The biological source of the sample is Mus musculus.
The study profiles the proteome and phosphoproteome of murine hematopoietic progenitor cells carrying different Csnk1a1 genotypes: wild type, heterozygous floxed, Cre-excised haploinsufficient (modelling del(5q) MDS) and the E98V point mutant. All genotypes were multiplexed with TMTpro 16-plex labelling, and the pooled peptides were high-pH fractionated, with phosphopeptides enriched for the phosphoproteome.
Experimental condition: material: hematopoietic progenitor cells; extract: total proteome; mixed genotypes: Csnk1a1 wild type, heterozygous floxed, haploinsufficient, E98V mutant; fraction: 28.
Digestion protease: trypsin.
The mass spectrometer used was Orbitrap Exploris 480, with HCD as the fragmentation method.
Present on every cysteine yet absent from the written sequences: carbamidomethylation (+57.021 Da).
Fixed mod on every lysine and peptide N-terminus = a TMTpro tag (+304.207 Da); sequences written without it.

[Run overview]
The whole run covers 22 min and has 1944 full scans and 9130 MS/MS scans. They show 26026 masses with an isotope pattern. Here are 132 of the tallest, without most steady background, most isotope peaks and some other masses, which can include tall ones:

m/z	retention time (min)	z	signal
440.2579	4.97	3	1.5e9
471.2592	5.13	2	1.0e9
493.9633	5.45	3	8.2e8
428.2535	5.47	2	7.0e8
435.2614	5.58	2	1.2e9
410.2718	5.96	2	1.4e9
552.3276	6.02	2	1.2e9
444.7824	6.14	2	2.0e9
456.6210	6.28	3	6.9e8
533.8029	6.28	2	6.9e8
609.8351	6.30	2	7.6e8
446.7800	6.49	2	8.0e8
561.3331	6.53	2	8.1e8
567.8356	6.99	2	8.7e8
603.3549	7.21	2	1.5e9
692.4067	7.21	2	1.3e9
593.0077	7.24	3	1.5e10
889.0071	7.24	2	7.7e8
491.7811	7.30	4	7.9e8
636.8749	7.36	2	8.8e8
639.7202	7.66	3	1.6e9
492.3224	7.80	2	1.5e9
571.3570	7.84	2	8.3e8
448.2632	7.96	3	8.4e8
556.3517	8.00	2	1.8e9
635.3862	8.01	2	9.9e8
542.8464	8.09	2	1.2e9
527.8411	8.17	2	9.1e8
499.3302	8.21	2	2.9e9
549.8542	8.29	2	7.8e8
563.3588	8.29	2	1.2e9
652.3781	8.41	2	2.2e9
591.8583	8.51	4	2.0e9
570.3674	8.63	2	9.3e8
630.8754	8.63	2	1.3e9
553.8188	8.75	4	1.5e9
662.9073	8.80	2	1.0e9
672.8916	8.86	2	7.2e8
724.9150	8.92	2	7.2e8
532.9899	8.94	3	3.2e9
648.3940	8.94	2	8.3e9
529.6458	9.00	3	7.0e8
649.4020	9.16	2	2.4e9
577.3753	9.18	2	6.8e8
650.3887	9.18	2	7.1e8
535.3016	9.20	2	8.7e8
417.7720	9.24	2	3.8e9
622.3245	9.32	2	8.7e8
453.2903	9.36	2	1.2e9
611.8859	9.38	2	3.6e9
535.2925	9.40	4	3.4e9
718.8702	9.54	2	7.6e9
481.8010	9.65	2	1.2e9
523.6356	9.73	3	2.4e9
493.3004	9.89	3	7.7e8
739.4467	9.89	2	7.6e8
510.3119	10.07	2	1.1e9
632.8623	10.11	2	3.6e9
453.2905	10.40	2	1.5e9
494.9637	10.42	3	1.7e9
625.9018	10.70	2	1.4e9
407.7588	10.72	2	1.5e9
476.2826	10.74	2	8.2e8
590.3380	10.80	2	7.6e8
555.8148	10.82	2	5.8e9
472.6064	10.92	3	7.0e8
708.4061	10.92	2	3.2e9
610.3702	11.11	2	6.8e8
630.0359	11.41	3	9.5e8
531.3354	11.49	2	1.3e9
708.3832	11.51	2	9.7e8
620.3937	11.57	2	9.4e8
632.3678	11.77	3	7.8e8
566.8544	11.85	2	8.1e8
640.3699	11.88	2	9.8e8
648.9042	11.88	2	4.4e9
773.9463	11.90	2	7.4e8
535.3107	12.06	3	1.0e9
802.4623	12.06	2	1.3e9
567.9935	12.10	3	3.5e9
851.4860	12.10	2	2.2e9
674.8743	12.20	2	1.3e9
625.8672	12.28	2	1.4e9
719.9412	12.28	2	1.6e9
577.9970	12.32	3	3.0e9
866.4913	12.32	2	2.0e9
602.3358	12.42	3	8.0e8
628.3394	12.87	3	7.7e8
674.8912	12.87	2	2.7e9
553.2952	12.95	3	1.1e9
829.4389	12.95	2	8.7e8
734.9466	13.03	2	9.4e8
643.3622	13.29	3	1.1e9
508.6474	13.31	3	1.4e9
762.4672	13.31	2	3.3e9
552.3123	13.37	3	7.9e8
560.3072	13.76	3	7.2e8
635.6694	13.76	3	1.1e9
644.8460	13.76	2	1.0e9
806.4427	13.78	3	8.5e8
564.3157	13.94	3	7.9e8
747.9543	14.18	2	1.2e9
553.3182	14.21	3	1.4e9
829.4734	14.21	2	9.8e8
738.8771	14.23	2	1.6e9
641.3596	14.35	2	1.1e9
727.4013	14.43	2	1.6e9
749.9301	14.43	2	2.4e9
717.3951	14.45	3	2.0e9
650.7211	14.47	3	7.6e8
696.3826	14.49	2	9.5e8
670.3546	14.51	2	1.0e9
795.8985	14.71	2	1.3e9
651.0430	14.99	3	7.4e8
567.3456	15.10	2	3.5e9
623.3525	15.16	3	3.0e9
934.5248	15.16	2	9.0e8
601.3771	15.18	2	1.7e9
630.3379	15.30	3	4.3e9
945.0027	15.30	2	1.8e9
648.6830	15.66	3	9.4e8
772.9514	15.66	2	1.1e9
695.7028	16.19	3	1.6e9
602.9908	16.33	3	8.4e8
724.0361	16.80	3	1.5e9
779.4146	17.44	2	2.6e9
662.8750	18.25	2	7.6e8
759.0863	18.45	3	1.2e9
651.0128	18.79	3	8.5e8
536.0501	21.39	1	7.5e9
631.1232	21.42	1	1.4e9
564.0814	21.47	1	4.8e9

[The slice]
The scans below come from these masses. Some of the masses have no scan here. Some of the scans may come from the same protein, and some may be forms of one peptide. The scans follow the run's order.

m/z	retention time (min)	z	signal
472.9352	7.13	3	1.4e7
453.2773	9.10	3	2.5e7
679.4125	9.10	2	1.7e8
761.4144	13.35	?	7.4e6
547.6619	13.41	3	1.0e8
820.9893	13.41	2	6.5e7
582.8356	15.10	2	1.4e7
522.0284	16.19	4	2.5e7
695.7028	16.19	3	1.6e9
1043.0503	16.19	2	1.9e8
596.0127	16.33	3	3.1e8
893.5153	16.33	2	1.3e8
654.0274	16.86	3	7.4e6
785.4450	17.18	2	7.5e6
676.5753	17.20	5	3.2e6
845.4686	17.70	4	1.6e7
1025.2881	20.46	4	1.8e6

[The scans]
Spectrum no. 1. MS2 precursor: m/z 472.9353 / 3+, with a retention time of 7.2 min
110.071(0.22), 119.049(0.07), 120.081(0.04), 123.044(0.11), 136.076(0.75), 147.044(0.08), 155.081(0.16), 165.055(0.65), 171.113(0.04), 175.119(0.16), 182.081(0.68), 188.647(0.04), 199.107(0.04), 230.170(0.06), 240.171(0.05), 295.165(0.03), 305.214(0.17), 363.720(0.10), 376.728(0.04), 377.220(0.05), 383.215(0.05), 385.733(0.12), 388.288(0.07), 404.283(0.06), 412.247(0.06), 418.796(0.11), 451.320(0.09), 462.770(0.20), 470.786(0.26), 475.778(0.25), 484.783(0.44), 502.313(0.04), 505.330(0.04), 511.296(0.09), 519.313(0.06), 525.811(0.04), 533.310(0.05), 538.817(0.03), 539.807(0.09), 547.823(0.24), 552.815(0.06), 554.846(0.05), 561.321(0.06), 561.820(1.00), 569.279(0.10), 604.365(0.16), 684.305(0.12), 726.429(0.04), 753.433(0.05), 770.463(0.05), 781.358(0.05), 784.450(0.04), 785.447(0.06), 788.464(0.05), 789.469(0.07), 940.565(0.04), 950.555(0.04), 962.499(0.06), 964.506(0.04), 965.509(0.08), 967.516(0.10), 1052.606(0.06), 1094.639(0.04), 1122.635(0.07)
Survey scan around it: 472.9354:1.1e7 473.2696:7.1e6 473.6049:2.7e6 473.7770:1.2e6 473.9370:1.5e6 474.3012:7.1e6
Sequence: no confident match

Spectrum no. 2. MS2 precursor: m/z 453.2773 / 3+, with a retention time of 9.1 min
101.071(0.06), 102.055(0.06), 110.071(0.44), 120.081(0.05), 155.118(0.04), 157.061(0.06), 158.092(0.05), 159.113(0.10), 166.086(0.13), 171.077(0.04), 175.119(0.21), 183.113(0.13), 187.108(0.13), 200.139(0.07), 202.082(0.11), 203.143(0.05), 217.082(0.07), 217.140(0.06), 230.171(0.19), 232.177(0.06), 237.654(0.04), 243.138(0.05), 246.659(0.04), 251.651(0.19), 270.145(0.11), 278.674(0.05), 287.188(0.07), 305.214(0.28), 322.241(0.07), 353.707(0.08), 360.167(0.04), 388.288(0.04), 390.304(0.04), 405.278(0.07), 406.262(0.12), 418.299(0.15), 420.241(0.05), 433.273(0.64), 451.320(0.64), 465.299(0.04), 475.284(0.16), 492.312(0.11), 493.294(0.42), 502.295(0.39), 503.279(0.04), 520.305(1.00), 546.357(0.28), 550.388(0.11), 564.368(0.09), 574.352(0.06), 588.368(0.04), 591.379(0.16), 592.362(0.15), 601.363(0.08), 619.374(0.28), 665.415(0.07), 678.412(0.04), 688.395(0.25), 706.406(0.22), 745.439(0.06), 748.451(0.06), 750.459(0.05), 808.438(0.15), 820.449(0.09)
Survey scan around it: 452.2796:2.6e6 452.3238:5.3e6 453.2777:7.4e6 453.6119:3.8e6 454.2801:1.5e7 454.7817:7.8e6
Sequence: TSVTDVK
Certainty: very strong
Alternative assignments: none in contention
From: Nucleoporin SEH1 (Seh1l, Q8R2U0)
Assignments: 451.320 -> y1; 550.388 -> y2; 665.415 -> y3; 433.273 -> y5(2+); 406.262 -> b1; 493.294 -> b2; 592.362 -> b3; 808.438 -> b5; 748.451 -> y4-18; 475.284 -> b2-18; 574.352 -> b3-18; 465.299 -> a2; 564.368 -> a3; 305.214 -> cleaved tag

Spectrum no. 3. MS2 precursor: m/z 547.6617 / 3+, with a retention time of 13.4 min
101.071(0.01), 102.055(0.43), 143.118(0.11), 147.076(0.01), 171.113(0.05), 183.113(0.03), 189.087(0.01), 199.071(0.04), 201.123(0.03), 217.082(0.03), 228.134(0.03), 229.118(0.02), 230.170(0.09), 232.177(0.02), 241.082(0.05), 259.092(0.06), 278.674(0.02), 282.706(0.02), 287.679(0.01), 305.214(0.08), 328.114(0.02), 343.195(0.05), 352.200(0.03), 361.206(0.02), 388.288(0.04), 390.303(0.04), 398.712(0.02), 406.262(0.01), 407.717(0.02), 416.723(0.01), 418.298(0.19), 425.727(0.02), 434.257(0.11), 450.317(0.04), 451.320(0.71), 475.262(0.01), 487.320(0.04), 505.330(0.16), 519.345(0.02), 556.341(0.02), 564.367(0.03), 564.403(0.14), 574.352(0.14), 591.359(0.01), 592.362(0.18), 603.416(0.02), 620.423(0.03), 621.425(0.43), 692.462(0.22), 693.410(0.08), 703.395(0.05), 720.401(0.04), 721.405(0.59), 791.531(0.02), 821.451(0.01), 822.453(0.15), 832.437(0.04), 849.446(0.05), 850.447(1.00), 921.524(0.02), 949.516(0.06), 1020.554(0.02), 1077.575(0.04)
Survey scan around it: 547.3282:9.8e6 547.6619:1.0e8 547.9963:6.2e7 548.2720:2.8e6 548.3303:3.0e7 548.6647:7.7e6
Sequence: LSSEEVAGLK
Certainty: very strong
Alternative assignments: none in contention
From: tRNA (uracil-5-)-methyltransferase homolog A (Trmt2a, Q8BNV1)
Assignments: 451.320 -> y1; 564.403 -> y2; 282.706 -> y2(2+); 621.425 -> y3; 692.462 -> y4; 791.531 -> y5; 418.298 -> b1; 505.330 -> b2; 592.362 -> b3; 721.405 -> b4; 850.447 -> b5; 949.516 -> b6; 1020.554 -> b7; 1077.575 -> b8; 603.416 -> y3-18; 487.320 -> b2-18; 574.352 -> b3-18; 703.395 -> b4-18; 832.437 -> b5-18; 390.303 -> a1; 564.367 -> a3; 693.410 -> a4; 822.453 -> a5; 921.524 -> a6; 143.118 -> internal VA-28; 171.113 -> internal VA; 189.087 -> internal SE-28; 199.071 -> internal SE-18; 201.123 -> internal EV-28; 217.082 -> internal SE; 228.134 -> internal VAG; 229.118 -> internal EV; 241.082 -> internal EE-18; 259.092 -> internal EE; 102.055 -> imm(E); 305.214 -> cleaved tag

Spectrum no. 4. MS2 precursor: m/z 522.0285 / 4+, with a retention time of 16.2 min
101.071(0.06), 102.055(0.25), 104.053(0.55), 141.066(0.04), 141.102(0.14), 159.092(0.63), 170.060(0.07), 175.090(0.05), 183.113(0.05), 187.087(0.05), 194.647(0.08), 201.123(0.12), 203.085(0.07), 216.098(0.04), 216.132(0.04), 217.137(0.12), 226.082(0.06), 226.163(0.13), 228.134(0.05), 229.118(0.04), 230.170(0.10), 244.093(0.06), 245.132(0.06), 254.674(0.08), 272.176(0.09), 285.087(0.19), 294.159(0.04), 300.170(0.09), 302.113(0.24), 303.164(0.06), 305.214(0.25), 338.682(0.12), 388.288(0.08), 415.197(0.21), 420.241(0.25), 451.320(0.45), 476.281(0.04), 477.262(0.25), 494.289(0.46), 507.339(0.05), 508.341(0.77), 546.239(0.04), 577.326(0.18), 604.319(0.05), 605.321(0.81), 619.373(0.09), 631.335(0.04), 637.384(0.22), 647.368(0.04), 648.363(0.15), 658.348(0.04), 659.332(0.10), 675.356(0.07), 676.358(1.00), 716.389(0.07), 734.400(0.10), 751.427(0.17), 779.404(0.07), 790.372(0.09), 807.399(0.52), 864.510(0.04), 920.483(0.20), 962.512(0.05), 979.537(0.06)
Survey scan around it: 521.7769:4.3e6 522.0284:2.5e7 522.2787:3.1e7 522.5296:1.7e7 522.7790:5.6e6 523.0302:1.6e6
Sequence: DGQAMLWDLNEGK
Certainty: very strong
Alternative assignments: none in contention
From: Small ribosomal subunit protein RACK1 (Rack1, P68040)
Assignments: 451.320 -> y1; 226.163 -> y1(2+); 508.341 -> y2; 254.674 -> y2(2+); 637.384 -> y3; 751.427 -> y4; 864.510 -> y5; 979.537 -> y6; 420.241 -> b1; 477.262 -> b2; 605.321 -> b3; 676.358 -> b4; 807.399 -> b5; 920.483 -> b6; 619.373 -> y3-18; 734.400 -> y4-17; 962.512 -> y6-17; 631.335 -> y8-17(2+); 658.348 -> b4-18; 659.332 -> b4-17; 790.372 -> b5-17; 577.326 -> a3; 648.363 -> a4; 779.404 -> a5; 175.090 -> internal AM-28; 201.123 -> internal DL-28; 203.085 -> internal AM; 216.098 -> internal NE-28; 217.137 -> internal ML-28; 226.082 -> internal NE-18; 228.134 -> internal LN; 229.118 -> internal DL; 244.093 -> internal NE; 245.132 -> internal ML; 272.176 -> internal LW-28; 300.170 -> internal LW; 302.113 -> internal WD; 415.197 -> internal LWD; 546.239 -> internal MLWD; 101.071 -> imm(Q); 102.055 -> imm(E); 104.053 -> imm(M); 159.092 -> imm(W); 305.214 -> cleaved tag

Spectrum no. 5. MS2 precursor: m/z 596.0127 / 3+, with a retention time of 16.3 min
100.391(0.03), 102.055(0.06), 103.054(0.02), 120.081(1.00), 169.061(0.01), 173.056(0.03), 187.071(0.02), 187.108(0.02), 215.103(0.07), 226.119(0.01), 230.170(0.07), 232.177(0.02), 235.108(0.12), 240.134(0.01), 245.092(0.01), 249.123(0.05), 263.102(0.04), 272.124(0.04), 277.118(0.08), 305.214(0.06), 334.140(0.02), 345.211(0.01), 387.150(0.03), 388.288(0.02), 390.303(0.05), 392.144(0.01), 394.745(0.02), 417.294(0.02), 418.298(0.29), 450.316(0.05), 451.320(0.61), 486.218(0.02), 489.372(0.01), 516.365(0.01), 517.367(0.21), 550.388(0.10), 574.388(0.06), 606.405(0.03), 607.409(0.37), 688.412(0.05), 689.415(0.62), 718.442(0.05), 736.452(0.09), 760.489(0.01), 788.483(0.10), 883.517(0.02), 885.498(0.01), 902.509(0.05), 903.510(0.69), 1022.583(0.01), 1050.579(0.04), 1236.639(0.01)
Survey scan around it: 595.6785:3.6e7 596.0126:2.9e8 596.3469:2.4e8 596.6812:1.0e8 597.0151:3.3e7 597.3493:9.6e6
Sequence: LVGDVDFEGVK
Certainty: very strong
Alternative assignments: none in contention
From: Bifunctional methylenetetrahydrofolate dehydrogenase/cyclohydrolase, mitochondrial (Mthfd2, P18155)
Assignments: 451.320 -> y1; 550.388 -> y2; 607.409 -> y3; 736.452 -> y4; 883.517 -> y5; 418.298 -> b1; 517.367 -> b2; 574.388 -> b3; 689.415 -> b4; 788.483 -> b5; 903.510 -> b6; 1050.579 -> b7; 1236.639 -> b9; 718.442 -> y4-18; 885.498 -> b6-18; 390.303 -> a1; 489.372 -> a2; 760.489 -> a5; 1022.583 -> a7; 169.061 -> internal EG-18; 173.056 -> internal GD; 187.071 -> internal EG; 187.108 -> internal DV-28; 215.103 -> internal DV; 235.108 -> internal DF-28; 249.123 -> internal FE-28; 263.102 -> internal DF; 272.124 -> internal VGD; 277.118 -> internal FE; 334.140 -> internal FEG; 387.150 -> internal GDVD; 392.144 -> internal DFE; 102.055 -> imm(E); 120.081 -> imm(F); 305.214 -> cleaved tag

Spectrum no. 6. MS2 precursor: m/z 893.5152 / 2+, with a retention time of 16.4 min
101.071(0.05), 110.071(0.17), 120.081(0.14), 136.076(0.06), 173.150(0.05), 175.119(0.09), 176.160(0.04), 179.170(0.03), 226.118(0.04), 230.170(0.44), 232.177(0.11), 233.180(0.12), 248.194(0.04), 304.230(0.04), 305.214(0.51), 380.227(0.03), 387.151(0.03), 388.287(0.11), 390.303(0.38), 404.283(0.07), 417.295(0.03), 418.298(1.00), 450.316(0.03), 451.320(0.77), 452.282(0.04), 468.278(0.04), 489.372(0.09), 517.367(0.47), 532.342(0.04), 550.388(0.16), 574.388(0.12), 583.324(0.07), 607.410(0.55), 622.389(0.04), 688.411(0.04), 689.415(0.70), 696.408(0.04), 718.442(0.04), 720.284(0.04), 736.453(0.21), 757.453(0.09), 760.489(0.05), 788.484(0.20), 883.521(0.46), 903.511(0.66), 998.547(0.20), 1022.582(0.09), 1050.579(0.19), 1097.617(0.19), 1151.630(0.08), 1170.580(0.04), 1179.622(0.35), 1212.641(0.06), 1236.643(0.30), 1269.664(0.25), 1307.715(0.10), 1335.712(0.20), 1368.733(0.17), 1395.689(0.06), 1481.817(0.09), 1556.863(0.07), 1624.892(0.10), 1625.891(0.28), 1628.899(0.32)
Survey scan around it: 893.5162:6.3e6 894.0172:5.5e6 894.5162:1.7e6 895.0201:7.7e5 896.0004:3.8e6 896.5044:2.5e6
Same neutral mass as scan 5, at another charge and at about the same time. The peaks in common include scan 5's b6, b7, b9, y1, y2, y3, y4 and y5.
Sequence: LVGDVDFEGVK
Certainty: very strong
Alternative assignments: none in contention
From: Bifunctional methylenetetrahydrofolate dehydrogenase/cyclohydrolase, mitochondrial (Mthfd2, P18155)
Assignments: 451.320 -> y1; 550.388 -> y2; 607.410 -> y3; 736.453 -> y4; 883.521 -> y5; 998.547 -> y6; 1097.617 -> y7; 1212.641 -> y8; 1269.664 -> y9; 1368.733 -> y10; 418.298 -> b1; 517.367 -> b2; 574.388 -> b3; 689.415 -> b4; 788.484 -> b5; 903.511 -> b6; 1050.579 -> b7; 1179.622 -> b8; 1236.643 -> b9; 1335.712 -> b10; 718.442 -> y4-18; 390.303 -> a1; 489.372 -> a2; 760.489 -> a5; 1022.582 -> a7; 1151.630 -> a8; 1307.715 -> a10; 387.151 -> internal GDVD; 120.081 -> imm(F); 305.214 -> cleaved tag

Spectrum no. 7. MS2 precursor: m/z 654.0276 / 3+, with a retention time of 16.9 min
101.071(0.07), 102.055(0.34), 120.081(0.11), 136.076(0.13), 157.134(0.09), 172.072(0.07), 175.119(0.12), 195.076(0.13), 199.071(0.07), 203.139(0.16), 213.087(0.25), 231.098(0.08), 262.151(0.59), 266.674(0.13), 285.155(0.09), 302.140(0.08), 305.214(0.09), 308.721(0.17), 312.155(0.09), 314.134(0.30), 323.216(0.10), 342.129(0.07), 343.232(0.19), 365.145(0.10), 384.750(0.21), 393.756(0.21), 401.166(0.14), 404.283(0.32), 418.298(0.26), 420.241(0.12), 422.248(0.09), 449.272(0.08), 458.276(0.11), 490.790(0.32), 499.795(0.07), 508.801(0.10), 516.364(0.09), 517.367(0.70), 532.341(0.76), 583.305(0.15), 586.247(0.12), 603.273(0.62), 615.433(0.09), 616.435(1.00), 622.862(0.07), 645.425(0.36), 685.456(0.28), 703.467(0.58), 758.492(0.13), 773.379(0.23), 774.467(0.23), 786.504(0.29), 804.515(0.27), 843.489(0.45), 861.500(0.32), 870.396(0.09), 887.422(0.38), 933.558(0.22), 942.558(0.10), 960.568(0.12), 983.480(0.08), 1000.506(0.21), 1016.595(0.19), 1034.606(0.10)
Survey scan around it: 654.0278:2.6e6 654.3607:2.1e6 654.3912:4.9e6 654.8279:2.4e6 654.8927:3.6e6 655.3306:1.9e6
Sequence: VQLESVLNGLPEDSR
Certainty: very strong
Alternative assignments: none in contention
From: C-type lectin domain family 12 member A (Clec12a, Q504P2)
Assignments: 175.119 -> y1; 262.151 -> y2; 603.273 -> y5; 302.140 -> y5(2+); 773.379 -> y7; 887.422 -> y8; 1000.506 -> y9; 404.283 -> b1; 532.341 -> b2; 645.425 -> b3; 774.467 -> b4; 861.500 -> b5; 960.568 -> b6; 586.247 -> y5-17; 870.396 -> y8-17; 983.480 -> y9-17; 843.489 -> b5-18; 942.558 -> b6-18; 285.155 -> internal LNG; 342.129 -> internal PED; 101.071 -> imm(Q); 102.055 -> imm(E); 305.214 -> cleaved tag

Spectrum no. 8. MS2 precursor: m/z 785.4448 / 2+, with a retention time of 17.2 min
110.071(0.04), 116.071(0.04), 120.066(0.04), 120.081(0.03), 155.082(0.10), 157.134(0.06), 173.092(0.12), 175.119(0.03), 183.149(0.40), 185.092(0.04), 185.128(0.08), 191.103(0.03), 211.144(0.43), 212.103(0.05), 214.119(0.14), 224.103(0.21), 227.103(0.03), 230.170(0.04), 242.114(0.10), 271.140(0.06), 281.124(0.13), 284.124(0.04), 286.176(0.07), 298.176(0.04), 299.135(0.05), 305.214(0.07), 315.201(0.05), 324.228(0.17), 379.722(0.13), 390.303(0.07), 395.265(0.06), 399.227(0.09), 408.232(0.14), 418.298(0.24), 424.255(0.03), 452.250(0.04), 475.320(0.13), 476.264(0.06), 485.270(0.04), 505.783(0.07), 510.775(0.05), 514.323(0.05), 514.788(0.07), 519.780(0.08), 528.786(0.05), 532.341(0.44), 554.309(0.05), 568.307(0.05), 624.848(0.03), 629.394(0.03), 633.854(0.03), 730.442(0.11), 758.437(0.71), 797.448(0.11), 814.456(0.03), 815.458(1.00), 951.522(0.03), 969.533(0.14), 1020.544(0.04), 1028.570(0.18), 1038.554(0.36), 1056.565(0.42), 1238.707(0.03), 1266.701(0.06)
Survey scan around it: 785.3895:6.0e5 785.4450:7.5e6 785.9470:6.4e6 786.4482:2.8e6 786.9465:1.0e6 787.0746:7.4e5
Sequence: LGGPEGPGSPLLAT
Certainty: very strong
Alternative assignments: none in contention
From: INO80 complex subunit B (Ino80b, Q99PT3)
Assignments: 120.066 -> y1; 191.103 -> y2; 514.323 -> y5; 1038.554 -> y11; 418.298 -> b1; 475.320 -> b2; 532.341 -> b3; 629.394 -> b4; 758.437 -> b5; 815.458 -> b6; 969.533 -> b8; 1056.565 -> b9; 1266.701 -> b11; 173.092 -> y2-18; 286.176 -> y3-18; 1020.544 -> y11-18; 797.448 -> b6-18; 951.522 -> b8-18; 390.303 -> a1; 730.442 -> a5; 1028.570 -> a9; 1238.707 -> a11; 155.082 -> internal GP; 157.134 -> internal LA-28; 183.149 -> internal PL-28; 185.092 -> internal SP; 185.128 -> internal LA; 211.144 -> internal PL; 212.103 -> internal GGP; 224.103 -> internal PGS-18; 227.103 -> internal PE; 242.114 -> internal PGS; 284.124 -> internal GPE; 298.176 -> internal SPL; 299.135 -> internal GPGS; 324.228 -> internal PLL; 395.265 -> internal PLLA; 452.250 -> internal PGSPL; 305.214 -> cleaved tag

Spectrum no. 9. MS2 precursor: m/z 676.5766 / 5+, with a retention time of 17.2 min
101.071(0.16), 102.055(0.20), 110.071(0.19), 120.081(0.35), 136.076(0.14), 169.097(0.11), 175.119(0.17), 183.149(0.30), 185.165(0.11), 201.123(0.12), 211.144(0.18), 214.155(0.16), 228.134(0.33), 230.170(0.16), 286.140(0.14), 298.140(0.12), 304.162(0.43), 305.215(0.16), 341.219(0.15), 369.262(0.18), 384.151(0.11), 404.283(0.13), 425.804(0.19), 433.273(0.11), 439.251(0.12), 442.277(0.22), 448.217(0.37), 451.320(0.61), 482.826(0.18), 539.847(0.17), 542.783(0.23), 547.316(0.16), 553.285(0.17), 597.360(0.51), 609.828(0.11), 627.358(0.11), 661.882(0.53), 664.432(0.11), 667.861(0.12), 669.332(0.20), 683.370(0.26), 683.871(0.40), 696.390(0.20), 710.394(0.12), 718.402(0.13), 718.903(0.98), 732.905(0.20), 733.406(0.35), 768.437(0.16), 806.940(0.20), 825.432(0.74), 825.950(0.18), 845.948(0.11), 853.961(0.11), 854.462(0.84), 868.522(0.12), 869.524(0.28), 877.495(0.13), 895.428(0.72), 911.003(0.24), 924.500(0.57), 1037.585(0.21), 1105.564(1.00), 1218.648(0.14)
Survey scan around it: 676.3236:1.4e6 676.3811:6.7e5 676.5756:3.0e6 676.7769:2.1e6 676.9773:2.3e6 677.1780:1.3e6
Sequence: KLNNDENVDGLLVQLPLPEHIDER
Certainty: very strong
Alternative assignments: none in contention
From: Bifunctional methylenetetrahydrofolate dehydrogenase/cyclohydrolase, mitochondrial (Mthfd2, P18155)
Assignments: 175.119 -> y1; 304.162 -> y2; 669.332 -> y5; 895.428 -> y7; 448.217 -> y7(2+); 1105.564 -> y9; 553.285 -> y9(2+); 1218.648 -> y10; 609.828 -> y10(2+); 369.262 -> b1(2+); 425.804 -> b2(2+); 482.826 -> b3(2+); 539.847 -> b4(2+); 597.360 -> b5(2+); 661.882 -> b6(2+); 718.903 -> b7(2+); 768.437 -> b8(2+); 825.950 -> b9(2+); 854.462 -> b10(2+); 911.003 -> b11(2+); 710.394 -> b7-17(2+); 845.948 -> b10-17(2+); 183.149 -> internal LP-28; 211.144 -> internal LP; 228.134 -> internal LN; 286.140 -> internal DGL; 341.219 -> internal LVQ; 101.071 -> imm(Q); 102.055 -> imm(E); 110.071 -> imm(H); 305.215 -> cleaved tag

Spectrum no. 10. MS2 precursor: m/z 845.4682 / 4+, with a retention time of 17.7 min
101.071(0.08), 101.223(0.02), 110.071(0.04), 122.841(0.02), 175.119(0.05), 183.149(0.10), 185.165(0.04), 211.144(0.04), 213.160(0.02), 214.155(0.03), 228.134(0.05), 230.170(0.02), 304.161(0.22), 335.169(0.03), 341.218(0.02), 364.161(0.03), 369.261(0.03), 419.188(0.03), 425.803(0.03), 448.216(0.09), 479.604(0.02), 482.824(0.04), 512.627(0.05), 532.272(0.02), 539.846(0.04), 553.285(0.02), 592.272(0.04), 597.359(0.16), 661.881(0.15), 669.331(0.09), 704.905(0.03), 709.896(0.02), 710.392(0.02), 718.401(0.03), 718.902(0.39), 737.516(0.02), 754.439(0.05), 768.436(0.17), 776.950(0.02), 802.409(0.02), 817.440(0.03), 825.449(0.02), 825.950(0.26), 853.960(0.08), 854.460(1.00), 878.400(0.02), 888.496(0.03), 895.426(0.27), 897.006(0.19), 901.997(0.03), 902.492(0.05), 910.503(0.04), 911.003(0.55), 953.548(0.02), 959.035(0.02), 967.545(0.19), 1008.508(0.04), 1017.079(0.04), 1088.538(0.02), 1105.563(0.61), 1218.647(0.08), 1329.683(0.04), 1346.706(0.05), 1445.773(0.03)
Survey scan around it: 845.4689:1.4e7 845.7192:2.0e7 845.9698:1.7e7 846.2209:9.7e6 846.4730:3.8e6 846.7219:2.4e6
The same neutral mass as scan 9, in a different charge state and at about the same time. The peaks in common include scan 9's y1, y2, y5, y7, y7(2+), y9, y9(2+) and y10.
Sequence: KLNNDENVDGLLVQLPLPEHIDER
Certainty: very strong
Alternative assignments: none in contention
From: Bifunctional methylenetetrahydrofolate dehydrogenase/cyclohydrolase, mitochondrial (Mthfd2, P18155)
Assignments: 175.119 -> y1; 304.161 -> y2; 419.188 -> y3; 532.272 -> y4; 669.331 -> y5; 335.169 -> y5(2+); 895.426 -> y7; 448.216 -> y7(2+); 1008.508 -> y8; 1105.563 -> y9; 553.285 -> y9(2+); 1218.647 -> y10; 1346.706 -> y11; 1445.773 -> y12; 737.516 -> b1; 369.261 -> b1(2+); 425.803 -> b2(2+); 482.824 -> b3(2+); 539.846 -> b4(2+); 597.359 -> b5(2+); 661.881 -> b6(2+); 718.902 -> b7(2+); 768.436 -> b8(2+); 825.950 -> b9(2+); 854.460 -> b10(2+); 911.003 -> b11(2+); 967.545 -> b12(2+); 1017.079 -> b13(2+); 878.400 -> y7-17; 1088.538 -> y9-17; 1329.683 -> y11-17; 709.896 -> b7-18(2+); 710.392 -> b7-17(2+); 817.440 -> b9-17(2+); 901.997 -> b11-18(2+); 902.492 -> b11-17(2+); 959.035 -> b12-17(2+); 183.149 -> internal LP-28; 185.165 -> internal LV-28; 211.144 -> internal LP; 213.160 -> internal LV; 228.134 -> internal LN; 341.218 -> internal LVQ; 364.161 -> internal PEH; 592.272 -> internal PEHID; 101.071 -> imm(Q); 110.071 -> imm(H)

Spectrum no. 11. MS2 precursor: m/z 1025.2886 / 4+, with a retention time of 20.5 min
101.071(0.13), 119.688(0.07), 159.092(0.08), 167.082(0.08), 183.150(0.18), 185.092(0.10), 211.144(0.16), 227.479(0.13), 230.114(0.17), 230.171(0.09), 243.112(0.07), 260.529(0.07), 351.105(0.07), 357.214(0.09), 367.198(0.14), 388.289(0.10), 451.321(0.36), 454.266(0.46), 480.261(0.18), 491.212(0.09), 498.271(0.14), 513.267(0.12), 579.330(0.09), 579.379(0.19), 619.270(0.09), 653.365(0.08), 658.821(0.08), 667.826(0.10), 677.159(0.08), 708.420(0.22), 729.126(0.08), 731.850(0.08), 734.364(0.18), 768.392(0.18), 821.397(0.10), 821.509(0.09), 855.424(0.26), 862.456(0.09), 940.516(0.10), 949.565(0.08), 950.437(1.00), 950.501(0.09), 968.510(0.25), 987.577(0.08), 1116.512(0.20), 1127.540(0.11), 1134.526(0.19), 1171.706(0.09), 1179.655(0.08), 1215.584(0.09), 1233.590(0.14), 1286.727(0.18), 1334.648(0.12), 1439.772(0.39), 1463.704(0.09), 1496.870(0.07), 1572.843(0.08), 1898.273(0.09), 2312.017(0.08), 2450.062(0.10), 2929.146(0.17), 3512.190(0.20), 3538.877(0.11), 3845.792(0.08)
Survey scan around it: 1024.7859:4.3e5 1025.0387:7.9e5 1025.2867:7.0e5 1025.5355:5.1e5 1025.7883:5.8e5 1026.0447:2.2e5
Sequence: QEGDSEPSVTQIADVVTPLWTVPYTEQLEQK at M+2
Certainty: strong
Alternative assignments: none in contention
From: tRNA (uracil-5-)-methyltransferase homolog A (Trmt2a, Q8BNV1)
Assignments: 451.321 -> y1; 579.379 -> y2; 708.420 -> y3; 821.509 -> y4; 949.565 -> y5; 1179.655 -> y7; 1439.772 -> y9; 734.364 -> b4; 821.397 -> b5; 950.437 -> b6; 1134.526 -> b8; 1233.590 -> b9; 1334.648 -> b10; 1116.512 -> b8-18; 1215.584 -> b9-18; 491.212 -> internal PYTE; 498.271 -> internal TPLW; 513.267 -> internal PSVTQ; 619.270 -> internal PYTEQ; 101.071 -> imm(Q); 159.092 -> imm(W)

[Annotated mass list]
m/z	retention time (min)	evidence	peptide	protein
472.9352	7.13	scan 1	unknown	-
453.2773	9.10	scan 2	TSVTDVK	Seh1l
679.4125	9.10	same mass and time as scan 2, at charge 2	TSVTDVK	Seh1l
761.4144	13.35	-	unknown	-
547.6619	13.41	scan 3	LSSEEVAGLK	Trmt2a
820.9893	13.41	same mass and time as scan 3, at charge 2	LSSEEVAGLK	Trmt2a
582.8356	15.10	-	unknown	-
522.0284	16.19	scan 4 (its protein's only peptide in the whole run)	DGQAMLWDLNEGK	Rack1 (rests on one peptide)
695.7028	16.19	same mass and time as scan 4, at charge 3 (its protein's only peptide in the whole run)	DGQAMLWDLNEGK	Rack1 (rests on one peptide)
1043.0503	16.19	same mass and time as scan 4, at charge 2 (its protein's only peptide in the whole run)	DGQAMLWDLNEGK	Rack1 (rests on one peptide)
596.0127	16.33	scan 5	LVGDVDFEGVK	Mthfd2
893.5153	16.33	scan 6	LVGDVDFEGVK	Mthfd2
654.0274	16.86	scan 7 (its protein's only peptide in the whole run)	VQLESVLNGLPEDSR	Clec12a (rests on one peptide)
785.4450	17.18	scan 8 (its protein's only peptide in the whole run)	LGGPEGPGSPLLAT	Ino80b (rests on one peptide)
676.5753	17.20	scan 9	KLNNDENVDGLLVQLPLPEHIDER	Mthfd2
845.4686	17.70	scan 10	KLNNDENVDGLLVQLPLPEHIDER	Mthfd2
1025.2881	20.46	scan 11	QEGDSEPSVTQIADVVTPLWTVPYTEQLEQK at M+2	Trmt2a

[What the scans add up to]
- Scans 3 and 11: 2 peptides of tRNA (uracil-5-)-methyltransferase homolog A (Trmt2a, Q8BNV1). These scans cover residues 147-177 and 327-336 of its 613 residues.
- Scans 5, 6, 9 and 10: 2 peptides of Bifunctional methylenetetrahydrofolate dehydrogenase/cyclohydrolase, mitochondrial (Mthfd2, P18155). These scans cover residues 119-142 and 289-299 of its 350 residues.